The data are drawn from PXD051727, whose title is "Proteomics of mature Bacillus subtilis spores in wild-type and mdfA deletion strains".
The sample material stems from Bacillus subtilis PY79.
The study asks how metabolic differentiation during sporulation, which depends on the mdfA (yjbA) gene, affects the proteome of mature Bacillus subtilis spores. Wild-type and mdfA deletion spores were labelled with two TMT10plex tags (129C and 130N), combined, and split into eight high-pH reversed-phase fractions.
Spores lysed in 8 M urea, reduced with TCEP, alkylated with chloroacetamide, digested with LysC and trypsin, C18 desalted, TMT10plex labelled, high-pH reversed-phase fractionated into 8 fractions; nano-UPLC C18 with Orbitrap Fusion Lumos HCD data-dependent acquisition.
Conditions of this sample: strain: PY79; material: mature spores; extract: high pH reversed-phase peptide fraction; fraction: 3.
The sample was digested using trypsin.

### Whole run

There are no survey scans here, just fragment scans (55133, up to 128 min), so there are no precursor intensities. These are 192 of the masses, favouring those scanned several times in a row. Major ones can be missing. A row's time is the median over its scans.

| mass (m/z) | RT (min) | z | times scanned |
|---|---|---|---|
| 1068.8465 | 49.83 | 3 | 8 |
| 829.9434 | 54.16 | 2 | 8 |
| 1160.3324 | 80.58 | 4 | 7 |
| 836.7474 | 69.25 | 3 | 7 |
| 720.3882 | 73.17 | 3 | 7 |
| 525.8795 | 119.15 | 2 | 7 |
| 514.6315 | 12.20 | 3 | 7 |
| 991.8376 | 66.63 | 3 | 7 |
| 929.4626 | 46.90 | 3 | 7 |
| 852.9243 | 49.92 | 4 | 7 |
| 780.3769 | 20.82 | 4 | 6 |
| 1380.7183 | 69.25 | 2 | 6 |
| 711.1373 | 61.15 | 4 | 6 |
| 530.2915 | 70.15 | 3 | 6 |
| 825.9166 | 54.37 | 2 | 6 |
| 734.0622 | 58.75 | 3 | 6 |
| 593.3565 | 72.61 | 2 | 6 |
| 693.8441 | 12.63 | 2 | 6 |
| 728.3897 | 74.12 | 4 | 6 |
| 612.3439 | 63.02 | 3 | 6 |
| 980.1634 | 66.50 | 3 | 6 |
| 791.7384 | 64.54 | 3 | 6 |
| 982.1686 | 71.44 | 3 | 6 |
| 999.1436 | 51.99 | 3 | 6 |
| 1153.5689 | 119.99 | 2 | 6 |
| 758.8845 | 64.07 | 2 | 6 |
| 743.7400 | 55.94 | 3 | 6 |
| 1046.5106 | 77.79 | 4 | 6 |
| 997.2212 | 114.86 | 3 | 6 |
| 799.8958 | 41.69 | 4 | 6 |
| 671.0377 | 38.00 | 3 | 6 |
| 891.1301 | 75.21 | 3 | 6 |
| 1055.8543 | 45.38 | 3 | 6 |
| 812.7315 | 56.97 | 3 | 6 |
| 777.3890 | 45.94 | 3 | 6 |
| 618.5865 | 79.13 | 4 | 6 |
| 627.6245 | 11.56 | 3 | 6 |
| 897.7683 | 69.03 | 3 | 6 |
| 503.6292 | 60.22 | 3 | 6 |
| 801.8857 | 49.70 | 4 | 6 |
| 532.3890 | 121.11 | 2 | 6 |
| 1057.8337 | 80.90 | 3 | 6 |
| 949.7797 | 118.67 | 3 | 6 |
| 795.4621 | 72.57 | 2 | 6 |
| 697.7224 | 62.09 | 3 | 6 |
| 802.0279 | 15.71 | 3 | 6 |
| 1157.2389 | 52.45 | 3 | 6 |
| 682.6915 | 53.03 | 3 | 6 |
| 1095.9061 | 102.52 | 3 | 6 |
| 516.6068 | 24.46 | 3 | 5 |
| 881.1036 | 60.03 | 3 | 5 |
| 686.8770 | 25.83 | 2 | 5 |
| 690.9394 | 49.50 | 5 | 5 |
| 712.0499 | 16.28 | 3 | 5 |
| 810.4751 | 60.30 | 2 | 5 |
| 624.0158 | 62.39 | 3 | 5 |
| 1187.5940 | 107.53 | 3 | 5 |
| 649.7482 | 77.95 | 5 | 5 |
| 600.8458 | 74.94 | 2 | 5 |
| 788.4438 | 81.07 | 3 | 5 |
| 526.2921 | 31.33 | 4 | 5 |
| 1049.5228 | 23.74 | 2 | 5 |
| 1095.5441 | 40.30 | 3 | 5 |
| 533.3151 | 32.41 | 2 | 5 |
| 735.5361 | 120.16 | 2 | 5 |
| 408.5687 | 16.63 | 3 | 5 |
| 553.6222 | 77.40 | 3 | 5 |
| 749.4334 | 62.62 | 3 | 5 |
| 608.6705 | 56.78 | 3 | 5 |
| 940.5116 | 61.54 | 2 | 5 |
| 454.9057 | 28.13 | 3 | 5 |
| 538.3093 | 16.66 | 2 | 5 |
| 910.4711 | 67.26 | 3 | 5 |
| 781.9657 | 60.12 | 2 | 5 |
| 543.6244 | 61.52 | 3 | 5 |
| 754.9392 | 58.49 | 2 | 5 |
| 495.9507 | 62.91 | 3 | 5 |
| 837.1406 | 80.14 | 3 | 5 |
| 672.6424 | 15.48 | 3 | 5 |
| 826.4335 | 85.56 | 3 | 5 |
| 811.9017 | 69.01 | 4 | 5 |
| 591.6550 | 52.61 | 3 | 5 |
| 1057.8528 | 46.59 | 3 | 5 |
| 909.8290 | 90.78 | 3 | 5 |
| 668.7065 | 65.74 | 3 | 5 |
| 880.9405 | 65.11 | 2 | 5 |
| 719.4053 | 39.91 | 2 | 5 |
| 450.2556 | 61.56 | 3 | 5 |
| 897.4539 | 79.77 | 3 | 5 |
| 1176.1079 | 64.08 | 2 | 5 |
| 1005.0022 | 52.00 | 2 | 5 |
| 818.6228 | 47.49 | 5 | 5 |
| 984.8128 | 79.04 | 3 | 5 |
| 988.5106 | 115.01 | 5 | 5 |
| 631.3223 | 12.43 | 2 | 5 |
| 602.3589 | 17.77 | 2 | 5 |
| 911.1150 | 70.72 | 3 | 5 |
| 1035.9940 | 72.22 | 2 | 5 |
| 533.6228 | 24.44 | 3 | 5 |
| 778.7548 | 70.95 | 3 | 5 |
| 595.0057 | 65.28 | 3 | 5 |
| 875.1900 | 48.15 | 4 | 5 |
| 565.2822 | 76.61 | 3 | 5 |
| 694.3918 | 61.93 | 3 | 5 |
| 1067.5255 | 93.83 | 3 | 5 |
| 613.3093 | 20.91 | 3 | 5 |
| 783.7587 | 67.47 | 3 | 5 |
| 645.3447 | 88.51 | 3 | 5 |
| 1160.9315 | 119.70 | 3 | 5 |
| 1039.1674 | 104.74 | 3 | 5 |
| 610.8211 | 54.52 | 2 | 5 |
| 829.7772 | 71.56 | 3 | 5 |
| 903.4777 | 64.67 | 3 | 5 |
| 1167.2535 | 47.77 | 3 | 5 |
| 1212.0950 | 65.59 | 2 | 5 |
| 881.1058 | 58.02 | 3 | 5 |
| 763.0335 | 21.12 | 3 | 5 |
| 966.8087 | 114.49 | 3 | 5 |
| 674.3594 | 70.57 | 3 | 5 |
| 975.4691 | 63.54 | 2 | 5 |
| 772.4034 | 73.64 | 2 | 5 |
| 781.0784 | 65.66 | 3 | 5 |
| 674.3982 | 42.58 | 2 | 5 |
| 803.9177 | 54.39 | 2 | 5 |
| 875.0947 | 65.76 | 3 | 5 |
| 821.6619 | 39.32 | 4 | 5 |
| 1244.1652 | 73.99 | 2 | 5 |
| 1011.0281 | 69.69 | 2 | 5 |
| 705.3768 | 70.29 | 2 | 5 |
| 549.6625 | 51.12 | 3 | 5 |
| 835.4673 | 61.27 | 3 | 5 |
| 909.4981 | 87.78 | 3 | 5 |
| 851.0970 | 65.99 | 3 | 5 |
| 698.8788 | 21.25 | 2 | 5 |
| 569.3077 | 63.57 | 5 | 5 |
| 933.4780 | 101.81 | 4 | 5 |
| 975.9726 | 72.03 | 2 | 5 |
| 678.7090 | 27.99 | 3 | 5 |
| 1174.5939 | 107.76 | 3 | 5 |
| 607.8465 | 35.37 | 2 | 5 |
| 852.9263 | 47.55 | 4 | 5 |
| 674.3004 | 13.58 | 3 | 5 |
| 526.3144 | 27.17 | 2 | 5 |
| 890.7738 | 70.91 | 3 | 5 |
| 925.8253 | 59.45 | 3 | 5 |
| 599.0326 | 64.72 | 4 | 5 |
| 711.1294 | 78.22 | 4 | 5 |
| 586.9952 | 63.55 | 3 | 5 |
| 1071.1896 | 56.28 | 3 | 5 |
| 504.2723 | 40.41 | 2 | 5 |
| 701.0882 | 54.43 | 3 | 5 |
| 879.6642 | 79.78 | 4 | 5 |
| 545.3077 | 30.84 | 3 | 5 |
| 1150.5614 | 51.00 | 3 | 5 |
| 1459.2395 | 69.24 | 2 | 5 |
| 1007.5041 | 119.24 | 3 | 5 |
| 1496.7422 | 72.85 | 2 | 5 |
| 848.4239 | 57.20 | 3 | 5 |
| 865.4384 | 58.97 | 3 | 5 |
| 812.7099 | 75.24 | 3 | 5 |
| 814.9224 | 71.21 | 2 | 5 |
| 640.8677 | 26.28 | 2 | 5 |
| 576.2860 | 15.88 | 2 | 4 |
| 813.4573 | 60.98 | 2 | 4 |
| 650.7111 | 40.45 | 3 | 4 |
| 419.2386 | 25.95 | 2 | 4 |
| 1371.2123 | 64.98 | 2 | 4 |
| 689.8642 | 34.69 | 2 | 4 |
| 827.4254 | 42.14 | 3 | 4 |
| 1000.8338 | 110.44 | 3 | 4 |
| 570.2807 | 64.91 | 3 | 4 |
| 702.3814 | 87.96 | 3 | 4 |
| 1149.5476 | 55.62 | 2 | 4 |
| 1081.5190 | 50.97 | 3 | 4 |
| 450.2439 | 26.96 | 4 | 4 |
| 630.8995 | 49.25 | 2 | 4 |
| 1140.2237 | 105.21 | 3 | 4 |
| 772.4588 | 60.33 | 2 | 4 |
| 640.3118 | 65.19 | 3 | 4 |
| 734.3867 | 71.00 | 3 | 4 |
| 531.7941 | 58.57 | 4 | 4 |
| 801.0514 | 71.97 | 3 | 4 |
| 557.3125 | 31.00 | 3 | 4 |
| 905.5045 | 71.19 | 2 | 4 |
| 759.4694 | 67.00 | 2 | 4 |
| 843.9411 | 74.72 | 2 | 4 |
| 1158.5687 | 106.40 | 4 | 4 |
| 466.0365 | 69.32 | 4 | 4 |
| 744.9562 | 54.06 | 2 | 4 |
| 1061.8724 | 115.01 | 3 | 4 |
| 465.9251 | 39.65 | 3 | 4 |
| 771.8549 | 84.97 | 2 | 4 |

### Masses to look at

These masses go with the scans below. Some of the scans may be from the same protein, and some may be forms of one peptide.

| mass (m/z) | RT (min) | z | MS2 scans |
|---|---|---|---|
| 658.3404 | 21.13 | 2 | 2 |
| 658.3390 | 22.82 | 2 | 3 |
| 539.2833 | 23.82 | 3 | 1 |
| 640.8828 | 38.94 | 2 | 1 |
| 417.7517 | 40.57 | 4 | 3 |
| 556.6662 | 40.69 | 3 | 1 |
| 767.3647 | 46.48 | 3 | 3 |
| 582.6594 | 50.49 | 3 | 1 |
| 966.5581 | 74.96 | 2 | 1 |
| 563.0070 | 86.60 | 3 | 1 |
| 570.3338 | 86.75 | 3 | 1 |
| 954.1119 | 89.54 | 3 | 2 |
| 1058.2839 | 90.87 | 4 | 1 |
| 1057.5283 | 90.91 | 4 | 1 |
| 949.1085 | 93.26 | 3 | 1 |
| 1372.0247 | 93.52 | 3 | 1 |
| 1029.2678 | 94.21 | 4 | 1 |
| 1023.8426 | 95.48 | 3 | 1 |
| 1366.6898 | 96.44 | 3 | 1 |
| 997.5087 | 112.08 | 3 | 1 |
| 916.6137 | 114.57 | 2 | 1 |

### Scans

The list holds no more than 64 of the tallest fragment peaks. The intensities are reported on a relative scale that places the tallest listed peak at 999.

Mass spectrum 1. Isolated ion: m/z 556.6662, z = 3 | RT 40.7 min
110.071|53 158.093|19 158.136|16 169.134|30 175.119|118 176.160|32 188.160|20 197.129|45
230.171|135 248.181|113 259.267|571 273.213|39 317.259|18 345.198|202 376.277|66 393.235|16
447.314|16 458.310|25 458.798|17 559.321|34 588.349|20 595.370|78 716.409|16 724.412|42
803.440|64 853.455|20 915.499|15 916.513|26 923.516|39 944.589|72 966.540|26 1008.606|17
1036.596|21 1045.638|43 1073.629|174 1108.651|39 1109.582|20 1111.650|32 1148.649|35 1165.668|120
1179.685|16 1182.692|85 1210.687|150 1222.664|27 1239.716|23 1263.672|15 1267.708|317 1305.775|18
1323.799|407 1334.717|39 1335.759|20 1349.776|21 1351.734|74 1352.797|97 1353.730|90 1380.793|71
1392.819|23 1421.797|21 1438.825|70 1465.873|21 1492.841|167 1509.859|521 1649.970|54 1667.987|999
What each peak is: y1 = 175.119, y4 = 458.310, y5 = 595.370, y6 = 724.412, y7 = 853.455, y8 = 966.540, y9 = 1323.799, b1 = 345.198, b4 = 944.589, b5 = 1073.629, b6 = 1210.687, b7 = 1267.708, b8 = 1380.793, y1-NH3 = 158.093, a5 = 1045.638, a6 = 1182.692, a7 = 1239.716, a8 = 1352.797, prec = 1667.987, immonium H = 110.071, whole tag = 230.171
Putative peptide: [+229.1629]-N[+0.9840]K[+229.1629]LEEHGLLR
Conf.: 99%
Other candidates: nothing close

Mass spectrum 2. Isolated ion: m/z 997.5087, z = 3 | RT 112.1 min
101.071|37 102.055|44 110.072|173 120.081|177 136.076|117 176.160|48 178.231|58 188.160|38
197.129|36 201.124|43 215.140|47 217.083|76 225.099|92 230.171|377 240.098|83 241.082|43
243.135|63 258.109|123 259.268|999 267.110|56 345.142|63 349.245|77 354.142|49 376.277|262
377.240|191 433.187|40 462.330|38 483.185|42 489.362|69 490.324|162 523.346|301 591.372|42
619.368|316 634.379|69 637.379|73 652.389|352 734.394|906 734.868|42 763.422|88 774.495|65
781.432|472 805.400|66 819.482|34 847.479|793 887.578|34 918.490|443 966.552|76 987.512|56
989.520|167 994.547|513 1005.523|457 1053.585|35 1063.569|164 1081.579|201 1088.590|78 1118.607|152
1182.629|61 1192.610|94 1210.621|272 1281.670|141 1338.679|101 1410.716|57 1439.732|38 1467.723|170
What each peak is: y1 = 376.277, y2 = 523.346, y3 = 652.389, y4 = 781.432, y5 = 918.490, y6 = 1005.523, y7 = 1118.607, y8 = 1281.670, y9 = 1410.716, b1 = 377.240, b2 = 490.324, b3 = 619.368, b4 = 734.394, b5 = 847.479, b6 = 994.547, b7 = 1081.579, b8 = 1210.621, b9 = 1338.679, b10 = 1467.723, y3-H2O = 634.379, y4-H2O = 763.422, y6-H2O = 987.512, b7-H2O = 1063.569, b8-H2O = 1192.610, a1 = 349.245, a2 = 462.330, a3 = 591.372, a5 = 819.482, a6 = 966.552, a7 = 1053.585, a8 = 1182.629, a10 = 1439.732, LS internal = 201.124, LE-CO internal = 215.140, SE internal = 217.083, SH internal = 225.099, EQ-H2O internal = 240.098, LE internal = 243.135, EQ internal = 258.109, HE internal = 267.110, SEQ internal = 345.142, SHE internal = 354.142, SHEE internal = 483.185, immonium Q = 101.071, immonium E = 102.055, immonium H = 110.072, immonium F = 120.081, immonium Y = 136.076, whole tag = 230.171
Putative peptide: [+229.1629]-FLEN[+0.9840]LFSEQEIEYLSHEEFK[+229.1629]
Conf.: 99%
Other candidates: nothing close

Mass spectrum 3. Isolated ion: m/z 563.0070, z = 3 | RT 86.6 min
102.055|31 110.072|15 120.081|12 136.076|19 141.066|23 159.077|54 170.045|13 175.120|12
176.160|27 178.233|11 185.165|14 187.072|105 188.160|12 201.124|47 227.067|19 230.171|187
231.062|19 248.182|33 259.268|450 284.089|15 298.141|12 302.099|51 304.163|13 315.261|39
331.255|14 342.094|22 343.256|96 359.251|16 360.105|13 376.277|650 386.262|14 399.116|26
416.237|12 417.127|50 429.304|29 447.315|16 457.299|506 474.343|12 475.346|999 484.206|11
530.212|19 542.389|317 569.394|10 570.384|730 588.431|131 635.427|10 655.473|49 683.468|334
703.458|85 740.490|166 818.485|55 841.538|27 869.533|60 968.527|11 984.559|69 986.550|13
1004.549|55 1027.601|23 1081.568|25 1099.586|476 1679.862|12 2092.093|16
What each peak is: y1 = 376.277, y2 = 475.346, y3 = 588.431, y4 = 703.458, y5 = 818.485, y7 = 1004.549, b1 = 343.256, b2 = 457.299, b3 = 570.384, b4 = 683.468, b5 = 740.490, b6 = 869.533, b7 = 984.559, b8 = 1099.586, y1-NH3 = 359.251, b8-H2O = 1081.568, a1 = 315.261, a2 = 429.304, a3 = 542.389, a4 = 655.473, a6 = 841.538, GE-CO internal = 159.077, GE internal = 187.072, DD internal = 231.062, GED-H2O internal = 284.089, GED internal = 302.099, EDD-H2O internal = 342.094, EDD internal = 360.105, GEDD internal = 417.127, immonium E = 102.055, whole tag = 230.171
Putative peptide: [+229.1629]-LNIIGEDDIVK[+229.1629]
Conf.: 99%
Other candidates: nothing close

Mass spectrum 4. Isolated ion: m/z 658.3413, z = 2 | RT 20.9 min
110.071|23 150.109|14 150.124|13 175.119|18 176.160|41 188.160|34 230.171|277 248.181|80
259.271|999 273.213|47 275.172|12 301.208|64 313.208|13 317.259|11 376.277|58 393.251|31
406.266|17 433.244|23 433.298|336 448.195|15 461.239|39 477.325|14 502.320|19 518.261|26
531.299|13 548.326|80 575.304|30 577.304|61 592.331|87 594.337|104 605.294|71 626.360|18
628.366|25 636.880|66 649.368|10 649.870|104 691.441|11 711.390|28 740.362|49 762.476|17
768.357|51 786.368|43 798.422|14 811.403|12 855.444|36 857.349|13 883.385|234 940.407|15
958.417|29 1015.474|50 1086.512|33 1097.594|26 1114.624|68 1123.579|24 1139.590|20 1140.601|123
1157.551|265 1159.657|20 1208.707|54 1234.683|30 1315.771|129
What each peak is: y1 = 376.277, y2 = 433.298, y3 = 548.326, y4 = 711.390, y5 = 798.422, y6 = 855.444, y7 = 1015.474, b1 = 301.208, b2 = 461.239, b3 = 518.261, b4 = 605.294, b5 = 768.357, b6 = 883.385, b7 = 940.407, y3-NH3 = 531.299, a1 = 273.213, a2 = 433.244, a5 = 740.362, whole tag = 230.171
Putative peptide: [+229.1629]-AC[+57.0215]GSYN[+0.9840]GK[+229.1629]
Conf.: 99%
Other candidates: nothing close

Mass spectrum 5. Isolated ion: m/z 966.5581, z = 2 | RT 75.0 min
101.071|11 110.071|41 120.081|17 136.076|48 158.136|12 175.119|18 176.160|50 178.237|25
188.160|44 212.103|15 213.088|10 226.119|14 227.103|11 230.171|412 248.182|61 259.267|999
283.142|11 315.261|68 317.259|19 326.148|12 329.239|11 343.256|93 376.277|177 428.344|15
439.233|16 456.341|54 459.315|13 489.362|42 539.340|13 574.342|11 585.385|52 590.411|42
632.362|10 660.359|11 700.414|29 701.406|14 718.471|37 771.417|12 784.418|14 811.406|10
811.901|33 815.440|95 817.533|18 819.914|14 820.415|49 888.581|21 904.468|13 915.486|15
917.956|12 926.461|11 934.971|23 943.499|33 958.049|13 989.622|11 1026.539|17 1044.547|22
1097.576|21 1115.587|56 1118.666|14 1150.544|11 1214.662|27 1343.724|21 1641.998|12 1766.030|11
What each peak is: y1 = 376.277, y2 = 489.362, y3 = 590.411, y4 = 718.471, y5 = 817.533, y6 = 888.581, y7 = 989.622, b1 = 343.256, b2 = 456.341, b3 = 585.385, b4 = 700.414, b5 = 815.440, b6 = 943.499, b7 = 1044.547, b8 = 1115.587, b9 = 1214.662, b7-H2O = 1026.539, b8-H2O = 1097.576, a1 = 315.261, a2 = 428.344, prec-NH3^2+ = 958.049, immonium Q = 101.071, whole tag = 230.171
Putative peptide: [+229.1629]-ILEDDQTAVQTLK[+229.1629]
Conf.: 99%
Other candidates: nothing close

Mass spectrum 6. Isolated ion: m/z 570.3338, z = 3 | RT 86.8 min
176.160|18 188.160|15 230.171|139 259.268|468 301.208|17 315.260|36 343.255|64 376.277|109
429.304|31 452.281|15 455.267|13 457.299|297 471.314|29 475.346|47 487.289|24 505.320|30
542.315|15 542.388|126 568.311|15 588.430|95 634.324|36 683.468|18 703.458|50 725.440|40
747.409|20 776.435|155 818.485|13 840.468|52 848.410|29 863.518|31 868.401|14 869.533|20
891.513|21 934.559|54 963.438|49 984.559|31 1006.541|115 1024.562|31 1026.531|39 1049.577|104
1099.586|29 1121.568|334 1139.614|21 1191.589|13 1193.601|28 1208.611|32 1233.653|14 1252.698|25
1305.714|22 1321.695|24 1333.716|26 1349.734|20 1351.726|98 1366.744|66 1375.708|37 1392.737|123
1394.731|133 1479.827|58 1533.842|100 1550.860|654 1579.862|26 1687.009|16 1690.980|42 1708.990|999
Against scan 3, the neutral mass is about 21.98 Da heavier. The peaks in common include that scan's b1, b2, b4, b6, y1, y2, y3 and y4. Shifted by that mass: that scan's b7 to 1006.541, b8 to 1121.568, y5 to 840.468, y7 to 1026.531.
What each peak is: y1 = 376.277, y2 = 475.346, y3 = 588.430, y4 = 703.458, y5 = 840.468, y7 = 1026.531, y8 = 1139.614, y9 = 1252.698, y10 = 1366.744, b1 = 343.255, b2 = 457.299, b4 = 683.468, b6 = 869.533, b7 = 1006.541, b8 = 1121.568, b10 = 1333.716, a1 = 315.260, a2 = 429.304, a3 = 542.388, prec = 1708.990, whole tag = 230.171
Putative peptide: [+229.1629]-LNIIGEDDIVK[+229.1629] with a sodium ion in place of a proton (+21.982 Da) (unlocalised)
Conf.: 90%
Other candidates: nothing close

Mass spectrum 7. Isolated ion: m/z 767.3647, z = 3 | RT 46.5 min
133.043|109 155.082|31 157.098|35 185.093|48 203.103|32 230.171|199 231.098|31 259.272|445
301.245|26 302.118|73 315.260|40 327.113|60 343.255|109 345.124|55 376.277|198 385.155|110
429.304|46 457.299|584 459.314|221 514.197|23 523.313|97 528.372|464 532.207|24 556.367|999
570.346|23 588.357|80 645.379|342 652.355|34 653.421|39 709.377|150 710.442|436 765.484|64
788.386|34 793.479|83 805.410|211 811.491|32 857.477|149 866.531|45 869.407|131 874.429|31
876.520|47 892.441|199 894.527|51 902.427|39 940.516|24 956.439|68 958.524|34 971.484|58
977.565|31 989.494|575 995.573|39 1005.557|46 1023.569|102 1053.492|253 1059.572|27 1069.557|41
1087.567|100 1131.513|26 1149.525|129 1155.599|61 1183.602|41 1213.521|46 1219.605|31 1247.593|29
What each peak is: y1 = 376.277, y2 = 523.313, y3 = 652.355, y4 = 709.377, y5 = 869.407, y6 = 956.439, y7 = 1053.492, y8 = 1213.521, b1 = 343.255, b2 = 457.299, b3 = 556.367, b4 = 653.421, b5 = 710.442, b6 = 857.477, b7 = 958.524, b8 = 1087.567, b9 = 1247.593, y2-CH4SO = 459.314, y3-CH4SO = 588.357, y4-CH4SO = 645.379, y5-CH4SO = 805.410, y6-CH4SO = 892.441, y7-CH4SO = 989.494, y8-CH4SO = 1149.525, b6-CH4SO = 793.479, b7-CH4SO = 894.527, b7-H2O = 940.516, b8-CH4SO = 1023.569, b8-H2O = 1069.557, b9-CH4SO = 1183.602, a1 = 315.260, a2 = 429.304, a3 = 528.372, a8 = 1059.572, a9 = 1219.605, PG internal = 155.082, PS-CO internal = 157.098, PS internal = 185.093, TE-CO internal = 203.103, TE internal = 231.098, PGM[+15.9949] internal = 302.118, C[+57.0215]PS-H2O internal = 327.113, C[+57.0215]PS internal = 345.124, PGM[+15.9949]TE internal = 532.207, immonium C(cam) = 133.043, whole tag = 230.171
Putative peptide: [+229.1629]-LNVPGM[+15.9949]TEC[+57.0215]PSC[+57.0215]GEM[+15.9949]K[+229.1629]
Conf.: 99%
Other candidates: nothing close

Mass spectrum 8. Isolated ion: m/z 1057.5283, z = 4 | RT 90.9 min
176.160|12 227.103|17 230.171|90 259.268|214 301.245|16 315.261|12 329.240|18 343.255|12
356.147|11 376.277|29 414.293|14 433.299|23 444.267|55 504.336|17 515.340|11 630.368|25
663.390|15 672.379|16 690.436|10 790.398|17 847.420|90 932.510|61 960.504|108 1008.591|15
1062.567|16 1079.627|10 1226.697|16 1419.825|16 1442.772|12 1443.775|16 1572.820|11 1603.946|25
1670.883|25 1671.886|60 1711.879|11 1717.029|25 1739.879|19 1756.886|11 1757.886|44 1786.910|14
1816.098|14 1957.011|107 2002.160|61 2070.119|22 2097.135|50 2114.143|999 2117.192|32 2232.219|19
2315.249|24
What each peak is: y1 = 376.277, y2 = 433.299, y3 = 504.336, y5 = 690.436, y9 = 1062.567, y10 = 1419.825, y12 = 1603.946, y13 = 1717.029, y14 = 1816.098, y16 = 2002.160, b1 = 343.255, b2 = 414.293, b3 = 515.340, b4 = 630.368, b5 = 790.398, b6 = 847.420, b7 = 960.504, a1 = 315.261, a7 = 932.510, PEE internal = 356.147, whole tag = 230.171
Putative peptide: [+229.1629]-LATDC[+57.0215]GIPEENC[+57.0215]FIM[+15.9949]DNGEVLALK[+229.1629]GDEASVAGK[+229.1629]
Conf.: 90%
Other candidates: nothing close

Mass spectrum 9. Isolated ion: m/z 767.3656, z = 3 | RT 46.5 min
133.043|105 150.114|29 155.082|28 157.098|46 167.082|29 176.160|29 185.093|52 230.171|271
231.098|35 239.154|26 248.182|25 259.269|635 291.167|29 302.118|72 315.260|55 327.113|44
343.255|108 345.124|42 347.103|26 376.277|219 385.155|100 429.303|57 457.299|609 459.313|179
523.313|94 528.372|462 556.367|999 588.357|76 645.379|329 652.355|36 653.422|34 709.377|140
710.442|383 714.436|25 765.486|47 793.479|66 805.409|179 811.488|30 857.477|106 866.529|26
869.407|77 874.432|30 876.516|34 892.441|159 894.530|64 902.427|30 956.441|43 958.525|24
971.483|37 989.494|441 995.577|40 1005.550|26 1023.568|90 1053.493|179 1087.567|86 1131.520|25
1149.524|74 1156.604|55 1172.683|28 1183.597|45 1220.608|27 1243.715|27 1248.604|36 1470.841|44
The same precursor as scan 7 and at about the same time. Recurring here: scan 7's b8, y1, y2, y3, y4, y5, y6 and y7.
What each peak is: y1 = 376.277, y2 = 523.313, y3 = 652.355, y4 = 709.377, y5 = 869.407, y6 = 956.441, y7 = 1053.493, b1 = 343.255, b2 = 457.299, b3 = 556.367, b4 = 653.422, b5 = 710.442, b6 = 857.477, b7 = 958.525, b8 = 1087.567, y2-CH4SO = 459.313, y3-CH4SO = 588.357, y4-CH4SO = 645.379, y5-CH4SO = 805.409, y6-CH4SO = 892.441, y7-CH4SO = 989.494, y8-CH4SO = 1149.524, b6-CH4SO = 793.479, b7-CH4SO = 894.530, b8-CH4SO = 1023.568, b9-CH4SO = 1183.597, a1 = 315.260, a2 = 429.303, a3 = 528.372, PG internal = 155.082, PS-CO internal = 157.098, PS-H2O internal = 167.082, PS internal = 185.093, TE internal = 231.098, PGM[+15.9949] internal = 302.118, C[+57.0215]PS-H2O internal = 327.113, C[+57.0215]PS internal = 345.124, C[+57.0215]GE internal = 347.103, immonium C(cam) = 133.043, whole tag = 230.171
Putative peptide: [+229.1629]-LNVPGM[+15.9949]TEC[+57.0215]PSC[+57.0215]GEM[+15.9949]K[+229.1629]
Conf.: 99%
Other candidates: nothing close

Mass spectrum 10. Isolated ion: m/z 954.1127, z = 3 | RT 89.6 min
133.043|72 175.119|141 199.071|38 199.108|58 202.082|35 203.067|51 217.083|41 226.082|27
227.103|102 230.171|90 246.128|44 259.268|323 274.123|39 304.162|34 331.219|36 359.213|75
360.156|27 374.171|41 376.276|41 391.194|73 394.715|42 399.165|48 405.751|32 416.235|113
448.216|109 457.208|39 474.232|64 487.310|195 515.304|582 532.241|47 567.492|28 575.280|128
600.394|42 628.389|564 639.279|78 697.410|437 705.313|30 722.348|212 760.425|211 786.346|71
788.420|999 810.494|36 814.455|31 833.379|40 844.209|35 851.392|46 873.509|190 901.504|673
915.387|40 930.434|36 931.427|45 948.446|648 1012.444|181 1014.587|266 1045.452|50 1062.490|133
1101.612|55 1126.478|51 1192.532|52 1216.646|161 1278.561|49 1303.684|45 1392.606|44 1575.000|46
What each peak is: y1 = 175.119, y2 = 304.162, y3 = 391.194, y5 = 639.279, y6 = 786.346, y7 = 915.387, y8 = 1012.444, y9 = 1126.478, b1 = 359.213, b2 = 416.235, b3 = 515.304, b4 = 628.389, b5 = 788.420, b6 = 901.504, b7 = 1014.587, b8 = 1101.612, b9 = 1216.646, b10 = 1303.684, y3-NH3 = 374.171, y4-CH4SO = 474.232, y5-CH4SO = 575.280, y6-CH4SO = 722.348, y7-CH4SO = 851.392, y9-CH4SO = 1062.490, y11-CH4SO = 1278.561, y12-CH4SO = 1392.606, a1 = 331.219, a3 = 487.310, a4 = 600.394, a5 = 760.425, a6 = 873.509, prec-NH3^3+ = 948.446, SE-H2O internal = 199.071, PE-CO internal = 199.108, NS internal = 202.082, SD internal = 203.067, SE internal = 217.083, PE internal = 227.103, LC[+57.0215]-CO internal = 246.128, LC[+57.0215] internal = 274.123, immonium C(cam) = 133.043, whole tag = 230.171
Putative peptide: [+229.1629]-EGVLC[+57.0215]LLSDSTNSENPEFTM[+15.9949]SER
Conf.: 99%
Other candidates: nothing close

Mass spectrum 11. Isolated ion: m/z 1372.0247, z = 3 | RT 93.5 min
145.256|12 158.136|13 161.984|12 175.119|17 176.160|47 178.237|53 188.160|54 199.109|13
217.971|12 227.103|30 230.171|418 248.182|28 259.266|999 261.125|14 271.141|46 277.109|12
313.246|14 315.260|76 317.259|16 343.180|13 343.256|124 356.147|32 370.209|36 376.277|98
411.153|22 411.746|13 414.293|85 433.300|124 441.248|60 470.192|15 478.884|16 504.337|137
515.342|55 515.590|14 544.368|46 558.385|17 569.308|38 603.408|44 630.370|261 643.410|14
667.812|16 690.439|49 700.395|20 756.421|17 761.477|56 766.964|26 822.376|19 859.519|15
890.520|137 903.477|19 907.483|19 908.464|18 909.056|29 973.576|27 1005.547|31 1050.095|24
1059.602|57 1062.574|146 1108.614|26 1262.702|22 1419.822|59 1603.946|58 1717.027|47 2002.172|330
Against scan 8, this peptide measures about 113.03 Da lighter. Recurring here: scan 8's y2, y3, y5, y9, y10, y12, y13 and y16.
What each peak is: y1 = 376.277, y2 = 433.300, y3 = 504.337, y4 = 603.408, y5 = 690.439, y6 = 761.477, y7 = 890.520, y8 = 1005.547, y9 = 1062.574, y10 = 1419.822, y11^2+ = 766.964, y12 = 1603.946, y13 = 1717.027, y16 = 2002.172, y17-NH3^2+ = 1050.095, PEE internal = 356.147, PEEN internal = 470.192, whole tag = 230.171
Putative peptide: [+229.1629]-ATDC[+57.0215]GIPEENC[+57.0215]FIM[+15.9949]DNGEVLALK[+229.1629]GDEASVAGK[+229.1629]
Conf.: 90%
Other candidates: nothing close

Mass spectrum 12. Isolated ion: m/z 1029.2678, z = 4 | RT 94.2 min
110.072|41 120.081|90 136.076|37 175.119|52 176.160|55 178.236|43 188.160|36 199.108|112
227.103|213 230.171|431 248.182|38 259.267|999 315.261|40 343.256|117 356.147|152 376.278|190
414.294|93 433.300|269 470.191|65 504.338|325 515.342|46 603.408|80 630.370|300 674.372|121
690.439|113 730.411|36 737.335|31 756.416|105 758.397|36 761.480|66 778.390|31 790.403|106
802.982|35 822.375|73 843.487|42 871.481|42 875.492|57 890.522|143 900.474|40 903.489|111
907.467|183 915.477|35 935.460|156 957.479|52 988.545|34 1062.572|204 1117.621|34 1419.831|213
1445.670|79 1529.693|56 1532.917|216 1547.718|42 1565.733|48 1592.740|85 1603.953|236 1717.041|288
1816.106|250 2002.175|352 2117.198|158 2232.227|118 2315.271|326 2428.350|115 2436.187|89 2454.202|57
Same neutral mass as scan 11, in a different charge state. The peaks in common include scan 11's y5, y6, y7, y9, y10, y12, y13 and y16.
What each peak is: y1 = 376.278, y2 = 433.300, y3 = 504.338, y4 = 603.408, y5 = 690.439, y6 = 761.480, y7 = 890.522, y9 = 1062.572, y10 = 1419.831, y11 = 1532.917, y12 = 1603.953, y13 = 1717.041, y14 = 1816.106, y16 = 2002.175, PEE internal = 356.147, PEEN internal = 470.191, immonium F = 120.081, whole tag = 230.171
Putative peptide: [+229.1629]-ATDC[+57.0215]GIPEENC[+57.0215]FIM[+15.9949]DNGEVLALK[+229.1629]GDEASVAGK[+229.1629]
Conf.: 90%
Other candidates: nothing close

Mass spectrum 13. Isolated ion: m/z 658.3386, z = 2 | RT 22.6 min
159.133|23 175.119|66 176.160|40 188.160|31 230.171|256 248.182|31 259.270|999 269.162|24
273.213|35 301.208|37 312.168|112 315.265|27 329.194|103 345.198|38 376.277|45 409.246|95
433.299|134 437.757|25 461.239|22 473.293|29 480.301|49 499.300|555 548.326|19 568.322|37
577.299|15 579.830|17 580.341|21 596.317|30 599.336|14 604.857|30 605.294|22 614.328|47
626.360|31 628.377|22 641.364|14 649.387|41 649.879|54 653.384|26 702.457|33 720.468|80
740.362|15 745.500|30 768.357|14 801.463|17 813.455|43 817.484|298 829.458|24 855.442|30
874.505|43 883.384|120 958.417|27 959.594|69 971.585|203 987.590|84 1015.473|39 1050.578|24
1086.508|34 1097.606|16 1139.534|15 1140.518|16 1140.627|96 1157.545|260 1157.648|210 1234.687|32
The same precursor as scan 4, but 2 min later. The peaks in common include scan 4's b4, b5, b6, y1, y2, y3, y6 and y7.
What each peak is: y1 = 376.277, y2 = 433.299, y3 = 548.326, y6 = 855.442, y7 = 1015.473, b1 = 301.208, b2 = 461.239, b4 = 605.294, b5 = 768.357, b6 = 883.384, a1 = 273.213, a4 = 577.299, a5 = 740.362, whole tag = 230.171
Putative peptide: [+229.1629]-AC[+57.0215]GSYN[+0.9840]GK[+229.1629]
Conf.: 85%
Other candidates: another sequence or form, probability 15%

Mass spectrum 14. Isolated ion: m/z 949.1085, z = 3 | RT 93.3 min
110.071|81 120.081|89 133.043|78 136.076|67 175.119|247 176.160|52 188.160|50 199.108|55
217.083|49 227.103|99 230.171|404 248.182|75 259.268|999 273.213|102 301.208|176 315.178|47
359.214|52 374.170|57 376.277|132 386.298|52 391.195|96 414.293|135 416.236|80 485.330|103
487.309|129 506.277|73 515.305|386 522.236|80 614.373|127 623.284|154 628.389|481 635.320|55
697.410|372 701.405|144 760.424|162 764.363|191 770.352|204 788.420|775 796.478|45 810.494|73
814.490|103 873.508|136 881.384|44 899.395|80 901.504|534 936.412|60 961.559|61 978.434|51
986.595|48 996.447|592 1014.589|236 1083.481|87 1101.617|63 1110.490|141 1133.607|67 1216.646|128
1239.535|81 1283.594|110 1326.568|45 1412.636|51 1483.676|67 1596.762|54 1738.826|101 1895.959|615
Relative to scan 10, the neutral mass is about 15.01 Da lighter. Shared peaks include that scan's b4, b5, b6, b7, b8, b9, y1 and y3.
What each peak is: y1 = 175.119, y3 = 391.195, y4 = 522.236, y5 = 623.284, y6 = 770.352, y7 = 899.395, y8 = 996.447, y9 = 1110.490, y10 = 1239.535, y11 = 1326.568, b1 = 359.214, b2 = 416.236, b3 = 515.305, b4 = 628.389, b5 = 788.420, b6 = 901.504, b7 = 1014.589, b8 = 1101.617, b9 = 1216.646, y3-NH3 = 374.170, y7-H2O = 881.384, y8-H2O = 978.434, a3 = 487.309, a5 = 760.424, a6 = 873.508, a7 = 986.595, PE-CO internal = 199.108, TN[+0.9840] internal = 217.083, PE internal = 227.103, immonium F = 120.081, immonium C(cam) = 133.043, whole tag = 230.171
Putative peptide: [+229.1629]-EGVLC[+57.0215]LLSDSTN[+0.9840]SENPEFTMSER
Conf.: 55%
Other candidates: [+229.1629]-EGVLC[+57.0215]LLSDSTNSENPEFTMSER as its M+1 isotope, probability 35%
Deamidation and a 13C precursor both add about 1 Da.

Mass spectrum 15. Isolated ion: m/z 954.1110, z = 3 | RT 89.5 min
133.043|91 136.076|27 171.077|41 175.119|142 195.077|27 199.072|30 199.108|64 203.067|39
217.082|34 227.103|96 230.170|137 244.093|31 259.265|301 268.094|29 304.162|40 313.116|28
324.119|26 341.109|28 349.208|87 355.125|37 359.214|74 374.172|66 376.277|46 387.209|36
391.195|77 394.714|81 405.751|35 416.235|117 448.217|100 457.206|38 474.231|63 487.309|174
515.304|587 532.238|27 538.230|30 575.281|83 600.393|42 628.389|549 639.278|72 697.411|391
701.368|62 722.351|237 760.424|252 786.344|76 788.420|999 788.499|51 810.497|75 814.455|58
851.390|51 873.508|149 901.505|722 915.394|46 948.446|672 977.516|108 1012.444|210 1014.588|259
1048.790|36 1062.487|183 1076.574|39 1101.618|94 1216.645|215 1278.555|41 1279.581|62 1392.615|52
The same precursor as scan 10 and at about the same time. Shared peaks include that scan's b9, y1, y2, y3, y5, y6, y7 and y8.
What each peak is: y1 = 175.119, y2 = 304.162, y3 = 391.195, y4 = 538.230, y5 = 639.278, y6 = 786.344, y7 = 915.394, y8 = 1012.444, b1 = 359.214, b2 = 416.235, b3 = 515.304, b4 = 628.389, b5 = 788.420, b6 = 901.505, b7 = 1014.588, b8 = 1101.618, b9 = 1216.645, y3-NH3 = 374.172, y4-CH4SO = 474.231, y5-CH4SO = 575.281, y6-CH4SO = 722.351, y7-CH4SO = 851.390, y9-CH4SO = 1062.487, y11-CH4SO = 1278.555, y12-CH4SO = 1392.615, a3 = 487.309, a4 = 600.393, a5 = 760.424, a6 = 873.508, prec-NH3^3+ = 948.446, SE-H2O internal = 199.072, PE-CO internal = 199.108, SD internal = 203.067, SE internal = 217.082, PE internal = 227.103, EN internal = 244.093, LC[+57.0215]L internal = 387.209, immonium C(cam) = 133.043, whole tag = 230.170
Putative peptide: [+229.1629]-EGVLC[+57.0215]LLSDSTNSENPEFTM[+15.9949]SER
Conf.: 99%
Other candidates: nothing close

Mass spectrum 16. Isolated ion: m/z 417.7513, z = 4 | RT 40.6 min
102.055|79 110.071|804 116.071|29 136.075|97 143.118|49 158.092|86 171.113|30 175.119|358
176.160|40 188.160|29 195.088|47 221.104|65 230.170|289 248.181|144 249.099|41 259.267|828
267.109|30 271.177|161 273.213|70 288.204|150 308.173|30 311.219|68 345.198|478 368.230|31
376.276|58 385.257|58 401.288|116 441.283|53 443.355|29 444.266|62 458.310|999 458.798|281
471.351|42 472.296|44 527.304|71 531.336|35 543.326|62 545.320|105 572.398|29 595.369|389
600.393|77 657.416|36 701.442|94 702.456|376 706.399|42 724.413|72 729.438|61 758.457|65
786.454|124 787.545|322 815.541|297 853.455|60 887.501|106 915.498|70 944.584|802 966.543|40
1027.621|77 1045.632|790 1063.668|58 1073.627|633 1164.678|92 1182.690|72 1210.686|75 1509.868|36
The same neutral mass as scan 1, in a different charge state and at about the same time. Shared peaks include scan 1's b5, b6, y1, y4, y5, y6, y7 and y8.
What each peak is: y1 = 175.119, y2 = 288.204, y3 = 401.288, y4 = 458.310, y5 = 595.369, y6 = 724.413, y7 = 853.455, y8 = 966.543, b1 = 345.198, b2 = 702.456, b3 = 815.541, b4 = 944.584, b5 = 1073.627, b6 = 1210.686, y1-NH3 = 158.092, y2-NH3 = 271.177, y4-NH3 = 441.283, y6-H2O = 706.399, a3 = 787.545, a5 = 1045.632, a6 = 1182.690, GL-CO internal = 143.118, GL internal = 171.113, HG internal = 195.088, EH-H2O internal = 249.099, EH internal = 267.109, HGL internal = 308.173, K[+229.1629]L-CO internal = 443.355, K[+229.1629]L internal = 471.351, K[+229.1629]LE internal = 600.393, K[+229.1629]LEE internal = 729.438, immonium E = 102.055, immonium H = 110.071, whole tag = 230.170
Putative peptide: [+229.1629]-N[+0.9840]K[+229.1629]LEEHGLLR
Conf.: 99%
Other candidates: nothing close

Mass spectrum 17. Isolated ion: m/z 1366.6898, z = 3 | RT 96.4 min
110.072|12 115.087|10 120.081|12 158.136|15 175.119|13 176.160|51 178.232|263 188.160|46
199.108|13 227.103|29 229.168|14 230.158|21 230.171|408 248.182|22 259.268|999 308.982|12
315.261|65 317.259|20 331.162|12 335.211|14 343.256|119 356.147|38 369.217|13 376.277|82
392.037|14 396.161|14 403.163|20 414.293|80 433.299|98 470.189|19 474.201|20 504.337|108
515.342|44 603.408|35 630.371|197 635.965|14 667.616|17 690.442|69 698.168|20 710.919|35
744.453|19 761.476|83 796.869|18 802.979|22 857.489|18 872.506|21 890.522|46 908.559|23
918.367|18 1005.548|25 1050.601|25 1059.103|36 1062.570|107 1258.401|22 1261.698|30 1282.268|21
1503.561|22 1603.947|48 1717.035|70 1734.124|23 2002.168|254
Against scan 12, this peptide measures about 15.99 Da lighter. Recurring here: that scan's y4, y5, y6, y7, y9, y12, y13 and y16.
What each peak is: y1 = 376.277, y2 = 433.299, y3 = 504.337, y4 = 603.408, y5 = 690.442, y6 = 761.476, y7 = 890.522, y8 = 1005.548, y9 = 1062.570, y12 = 1603.947, y13 = 1717.035, y14^2+ = 908.559, y16 = 2002.168, y6-NH3 = 744.453, y7-H2O = 872.506, PEE internal = 356.147, PEEN internal = 470.189, IMDN internal = 474.201, immonium F = 120.081, whole tag = 230.171
Putative peptide: [+229.1629]-ATDC[+57.0215]GIPEENC[+57.0215]FIMDNGEVLALK[+229.1629]GDEASVAGK[+229.1629]
Conf.: 90%
Other candidates: nothing close

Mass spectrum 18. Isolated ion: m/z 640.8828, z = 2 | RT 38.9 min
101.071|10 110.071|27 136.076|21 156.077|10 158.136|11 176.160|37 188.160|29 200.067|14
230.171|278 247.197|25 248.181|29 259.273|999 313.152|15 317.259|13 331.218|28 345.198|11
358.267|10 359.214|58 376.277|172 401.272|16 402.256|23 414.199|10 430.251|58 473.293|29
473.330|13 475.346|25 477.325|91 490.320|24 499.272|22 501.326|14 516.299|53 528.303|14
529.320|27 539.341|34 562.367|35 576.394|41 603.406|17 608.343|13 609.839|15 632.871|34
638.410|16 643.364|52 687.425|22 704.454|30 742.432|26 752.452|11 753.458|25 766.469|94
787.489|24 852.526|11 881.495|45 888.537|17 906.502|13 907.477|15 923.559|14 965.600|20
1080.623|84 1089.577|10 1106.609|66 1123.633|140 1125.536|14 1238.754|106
What each peak is: y1 = 376.277, y2 = 539.341, y3 = 638.410, y4 = 752.452, b1 = 359.214, b2 = 430.251, b3 = 529.320, b4 = 643.364, b5 = 742.432, y1-H2O = 358.267, a1 = 331.218, a2 = 402.256, a3 = 501.326, immonium Y = 136.076, whole tag = 230.171
Putative peptide: [+229.1629]-EAVNVYK[+229.1629]
Conf.: 99%
Other candidates: nothing close

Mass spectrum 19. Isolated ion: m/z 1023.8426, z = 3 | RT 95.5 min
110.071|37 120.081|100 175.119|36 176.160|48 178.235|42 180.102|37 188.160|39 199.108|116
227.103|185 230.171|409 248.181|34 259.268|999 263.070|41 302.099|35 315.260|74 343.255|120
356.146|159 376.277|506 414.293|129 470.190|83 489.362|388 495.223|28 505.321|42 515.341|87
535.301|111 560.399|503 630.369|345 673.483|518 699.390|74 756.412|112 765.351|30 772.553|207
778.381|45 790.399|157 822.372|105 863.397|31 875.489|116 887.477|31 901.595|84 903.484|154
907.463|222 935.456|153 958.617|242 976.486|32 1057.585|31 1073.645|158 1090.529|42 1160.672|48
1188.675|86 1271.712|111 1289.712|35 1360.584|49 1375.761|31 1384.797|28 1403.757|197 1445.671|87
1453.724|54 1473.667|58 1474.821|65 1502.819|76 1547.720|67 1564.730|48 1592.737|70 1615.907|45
Against scan 8, this peptide measures about 1157.58 Da lighter. The peaks in common include that scan's b1, b2, b3, b4 and y1.
What each peak is: y1 = 376.277, y2 = 489.362, y3 = 560.399, y4 = 673.483, y5 = 772.553, y6 = 901.595, y7 = 958.617, b1 = 343.255, b2 = 414.293, b3 = 515.341, b4 = 630.369, b6 = 790.399, b7 = 903.484, a1 = 315.260, a7 = 875.489, PE-CO internal = 199.108, PE internal = 227.103, M[+15.9949]D internal = 263.070, PEE internal = 356.146, PEEN internal = 470.190, immonium F = 120.081, whole tag = 230.171
Putative peptide: [+229.1629]-LATDCGIPEENCFIM[+15.9949]DNGEVLALK[+229.1629]
Conf.: 98%
Other candidates: nothing close

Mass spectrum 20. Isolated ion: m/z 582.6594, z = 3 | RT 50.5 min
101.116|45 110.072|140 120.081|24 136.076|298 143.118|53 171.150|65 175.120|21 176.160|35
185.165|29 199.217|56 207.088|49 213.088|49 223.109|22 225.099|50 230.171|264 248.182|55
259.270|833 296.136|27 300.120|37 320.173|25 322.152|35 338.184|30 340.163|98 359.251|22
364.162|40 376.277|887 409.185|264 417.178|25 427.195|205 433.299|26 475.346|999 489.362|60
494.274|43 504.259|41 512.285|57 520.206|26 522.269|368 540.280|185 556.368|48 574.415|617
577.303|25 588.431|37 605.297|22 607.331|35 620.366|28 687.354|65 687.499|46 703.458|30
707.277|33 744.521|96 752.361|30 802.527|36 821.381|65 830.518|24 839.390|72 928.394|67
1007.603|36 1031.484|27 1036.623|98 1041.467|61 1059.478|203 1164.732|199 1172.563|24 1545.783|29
What each peak is: y1 = 376.277, y2 = 475.346, y3 = 574.415, y4 = 687.499, y5 = 744.521, b3 = 340.163, b4 = 427.195, b5 = 540.280, b7 = 752.361, b8 = 839.390, b10 = 1059.478, b11 = 1172.563, y1-NH3 = 359.251, b3-H2O = 322.152, b4-H2O = 409.185, b5-H2O = 522.269, b8-H2O = 821.381, b10-H2O = 1041.467, a5 = 512.285, a10 = 1031.484, HS-H2O internal = 207.088, PD internal = 213.088, HS internal = 225.099, PDS internal = 300.120, HSI-H2O internal = 320.173, HSI internal = 338.184, PDSYG internal = 520.206, immonium H = 110.072, immonium Y = 136.076, whole tag = 230.171
Putative peptide: TTHSIPDSYGIVVK[+229.1629]
Conf.: 99%
Other candidates: nothing close

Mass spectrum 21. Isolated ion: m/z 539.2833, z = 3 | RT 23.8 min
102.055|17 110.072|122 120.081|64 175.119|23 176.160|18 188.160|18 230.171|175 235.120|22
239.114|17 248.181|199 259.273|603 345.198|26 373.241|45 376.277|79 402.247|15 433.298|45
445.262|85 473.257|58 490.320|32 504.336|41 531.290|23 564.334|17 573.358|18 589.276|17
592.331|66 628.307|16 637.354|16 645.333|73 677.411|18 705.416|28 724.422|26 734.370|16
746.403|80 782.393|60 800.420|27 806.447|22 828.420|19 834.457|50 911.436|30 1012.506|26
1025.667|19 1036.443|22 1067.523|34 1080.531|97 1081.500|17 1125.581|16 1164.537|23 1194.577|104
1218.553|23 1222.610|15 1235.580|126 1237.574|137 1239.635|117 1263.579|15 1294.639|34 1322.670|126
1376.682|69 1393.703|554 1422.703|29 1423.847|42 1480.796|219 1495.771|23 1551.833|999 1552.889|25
What each peak is: y1 = 175.119, y3 = 402.247, y4 = 531.290, y5 = 645.333, y6 = 782.393, y7 = 911.436, b2 = 445.262, b3 = 592.331, b4 = 705.416, b5 = 834.457, y5-NH3 = 628.307, a3 = 564.334, immonium E = 102.055, immonium H = 110.072, immonium F = 120.081, whole tag = 230.171
Putative peptide: [+229.1629]-NTFIEHNEINR
Conf.: 90%
Other candidates: nothing close

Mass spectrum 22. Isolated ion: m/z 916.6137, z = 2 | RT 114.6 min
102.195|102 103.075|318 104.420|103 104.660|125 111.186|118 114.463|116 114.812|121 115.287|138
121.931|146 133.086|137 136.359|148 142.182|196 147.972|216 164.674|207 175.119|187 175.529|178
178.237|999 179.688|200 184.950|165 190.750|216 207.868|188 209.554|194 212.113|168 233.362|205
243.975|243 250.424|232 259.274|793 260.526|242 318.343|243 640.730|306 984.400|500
What each peak is: none
Putative peptide: unidentified

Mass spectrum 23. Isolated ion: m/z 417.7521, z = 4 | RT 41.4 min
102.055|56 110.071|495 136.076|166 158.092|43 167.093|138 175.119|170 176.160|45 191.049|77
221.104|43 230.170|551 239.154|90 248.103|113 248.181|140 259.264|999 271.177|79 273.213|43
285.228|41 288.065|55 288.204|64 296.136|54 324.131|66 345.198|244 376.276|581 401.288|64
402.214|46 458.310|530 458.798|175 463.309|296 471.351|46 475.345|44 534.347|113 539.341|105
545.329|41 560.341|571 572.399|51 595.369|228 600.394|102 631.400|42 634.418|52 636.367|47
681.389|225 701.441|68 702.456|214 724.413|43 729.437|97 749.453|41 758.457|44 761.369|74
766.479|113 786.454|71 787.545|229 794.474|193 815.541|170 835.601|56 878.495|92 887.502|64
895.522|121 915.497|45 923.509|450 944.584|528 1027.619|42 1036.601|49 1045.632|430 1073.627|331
Same neutral mass as scan 1, at another charge. The peaks in common include scan 1's b1, b4, b5, y1, y4, y5 and y6.
What each peak is: y1 = 175.119, y2 = 288.204, y3 = 401.288, y4 = 458.310, y5 = 595.369, y6 = 724.413, b1 = 345.198, b2 = 702.456, b3 = 815.541, b4 = 944.584, b5 = 1073.627, y1-NH3 = 158.092, y2-NH3 = 271.177, a3 = 787.545, a5 = 1045.632, EHG internal = 324.131, K[+229.1629]LE internal = 600.394, K[+229.1629]LEE internal = 729.437, immonium E = 102.055, immonium H = 110.071, whole tag = 230.170
Putative peptide: [+229.1629]-N[+0.9840]K[+229.1629]LEEHGLLR
Conf.: 99%
Other candidates: nothing close

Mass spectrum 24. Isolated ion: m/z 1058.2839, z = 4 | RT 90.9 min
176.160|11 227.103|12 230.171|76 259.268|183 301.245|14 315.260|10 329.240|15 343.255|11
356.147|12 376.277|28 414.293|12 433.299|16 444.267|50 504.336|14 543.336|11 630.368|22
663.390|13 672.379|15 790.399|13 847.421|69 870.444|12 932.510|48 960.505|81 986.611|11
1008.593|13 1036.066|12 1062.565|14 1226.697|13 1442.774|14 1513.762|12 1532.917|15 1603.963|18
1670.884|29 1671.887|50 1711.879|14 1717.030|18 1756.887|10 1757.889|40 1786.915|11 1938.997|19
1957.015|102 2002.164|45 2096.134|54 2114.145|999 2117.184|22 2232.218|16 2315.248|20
What each peak is: y1 = 376.277, y2 = 433.299, y3 = 504.336, y9 = 1062.565, y11 = 1532.917, y13 = 1717.030, y16 = 2002.164, y17 = 2117.184, y18 = 2232.218, b1 = 343.255, b2 = 414.293, b4 = 630.368, b5 = 790.399, b6 = 847.421, b7 = 960.505, y19-CH4SO = 2315.248, a1 = 315.260, a7 = 932.510, whole tag = 230.171
Putative peptide: [+229.1629]-LATDC[+57.0215]GIPEENC[+57.0215]FIM[+15.9949]DN[+0.9840]GEVLALK[+229.1629]GDEASVAGK[+229.1629] as its M+2 isotope
Conf.: 90%
Other candidates: nothing close

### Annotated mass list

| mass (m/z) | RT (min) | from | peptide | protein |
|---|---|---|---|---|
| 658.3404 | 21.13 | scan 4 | [+229.1629]-AC[+57.0215]GSYN[+0.9840]GK[+229.1629] | rpmF |
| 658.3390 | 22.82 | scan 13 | [+229.1629]-AC[+57.0215]GSYN[+0.9840]GK[+229.1629] | rpmF |
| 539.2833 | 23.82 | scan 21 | [+229.1629]-NTFIEHNEINR | rnjA |
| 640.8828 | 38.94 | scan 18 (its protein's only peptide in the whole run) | [+229.1629]-EAVNVYK[+229.1629] | sat (rests on one peptide) |
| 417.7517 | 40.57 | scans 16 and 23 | [+229.1629]-N[+0.9840]K[+229.1629]LEEHGLLR | rnjA |
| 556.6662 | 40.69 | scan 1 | [+229.1629]-N[+0.9840]K[+229.1629]LEEHGLLR | rnjA |
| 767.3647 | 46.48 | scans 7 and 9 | [+229.1629]-LNVPGM[+15.9949]TEC[+57.0215]PSC[+57.0215]GEM[+15.9949]K[+229.1629] | rpmF |
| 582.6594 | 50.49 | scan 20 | TTHSIPDSYGIVVK[+229.1629] | rnjA |
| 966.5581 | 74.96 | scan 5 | [+229.1629]-ILEDDQTAVQTLK[+229.1629] | htpX |
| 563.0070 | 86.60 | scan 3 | [+229.1629]-LNIIGEDDIVK[+229.1629] | rnjA |
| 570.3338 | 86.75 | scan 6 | [+229.1629]-LNIIGEDDIVK[+229.1629] and a sodium ion in place of a proton (+21.982 Da), position not fixed by the fragments | rnjA |
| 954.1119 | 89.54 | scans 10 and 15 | [+229.1629]-EGVLC[+57.0215]LLSDSTNSENPEFTM[+15.9949]SER | rnjA |
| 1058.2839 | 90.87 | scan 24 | [+229.1629]-LATDC[+57.0215]GIPEENC[+57.0215]FIM[+15.9949]DN[+0.9840]GEVLALK[+229.1629]GDEASVAGK[+229.1629] as its M+2 isotope | rnjA |
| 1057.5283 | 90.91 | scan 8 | [+229.1629]-LATDC[+57.0215]GIPEENC[+57.0215]FIM[+15.9949]DNGEVLALK[+229.1629]GDEASVAGK[+229.1629] | rnjA |
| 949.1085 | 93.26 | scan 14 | [+229.1629]-EGVLC[+57.0215]LLSDSTN[+0.9840]SENPEFTMSER (uncertain) | rnjA |
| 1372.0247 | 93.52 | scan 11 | [+229.1629]-ATDC[+57.0215]GIPEENC[+57.0215]FIM[+15.9949]DNGEVLALK[+229.1629]GDEASVAGK[+229.1629] | rnjA |
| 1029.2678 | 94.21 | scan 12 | [+229.1629]-ATDC[+57.0215]GIPEENC[+57.0215]FIM[+15.9949]DNGEVLALK[+229.1629]GDEASVAGK[+229.1629] | rnjA |
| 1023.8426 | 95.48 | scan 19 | [+229.1629]-LATDCGIPEENCFIM[+15.9949]DNGEVLALK[+229.1629] | rnjA |
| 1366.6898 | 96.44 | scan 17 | [+229.1629]-ATDC[+57.0215]GIPEENC[+57.0215]FIMDNGEVLALK[+229.1629]GDEASVAGK[+229.1629] | rnjA |
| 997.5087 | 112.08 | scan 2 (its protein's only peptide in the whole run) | [+229.1629]-FLEN[+0.9840]LFSEQEIEYLSHEEFK[+229.1629] | rbsD (rests on one peptide) |
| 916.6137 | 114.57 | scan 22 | no label | - |

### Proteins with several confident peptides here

- Scans 1, 3, 6, 8, 10, 11, 12, 14, 15, 16, 17, 19, 20, 21, 23 and 24: 8 peptides of Ribonuclease J1 (rnjA, Q45493). These scans cover residues 106-115, 119-129, 140-153, 187-209, 277-287 and 402-434 of its 555 residues.
- Scans 4, 7, 9 and 13: 2 peptides of Large ribosomal subunit protein bL32 (rpmF, O34687). These scans cover residues 22-37 and 45-52 of its 59 residues.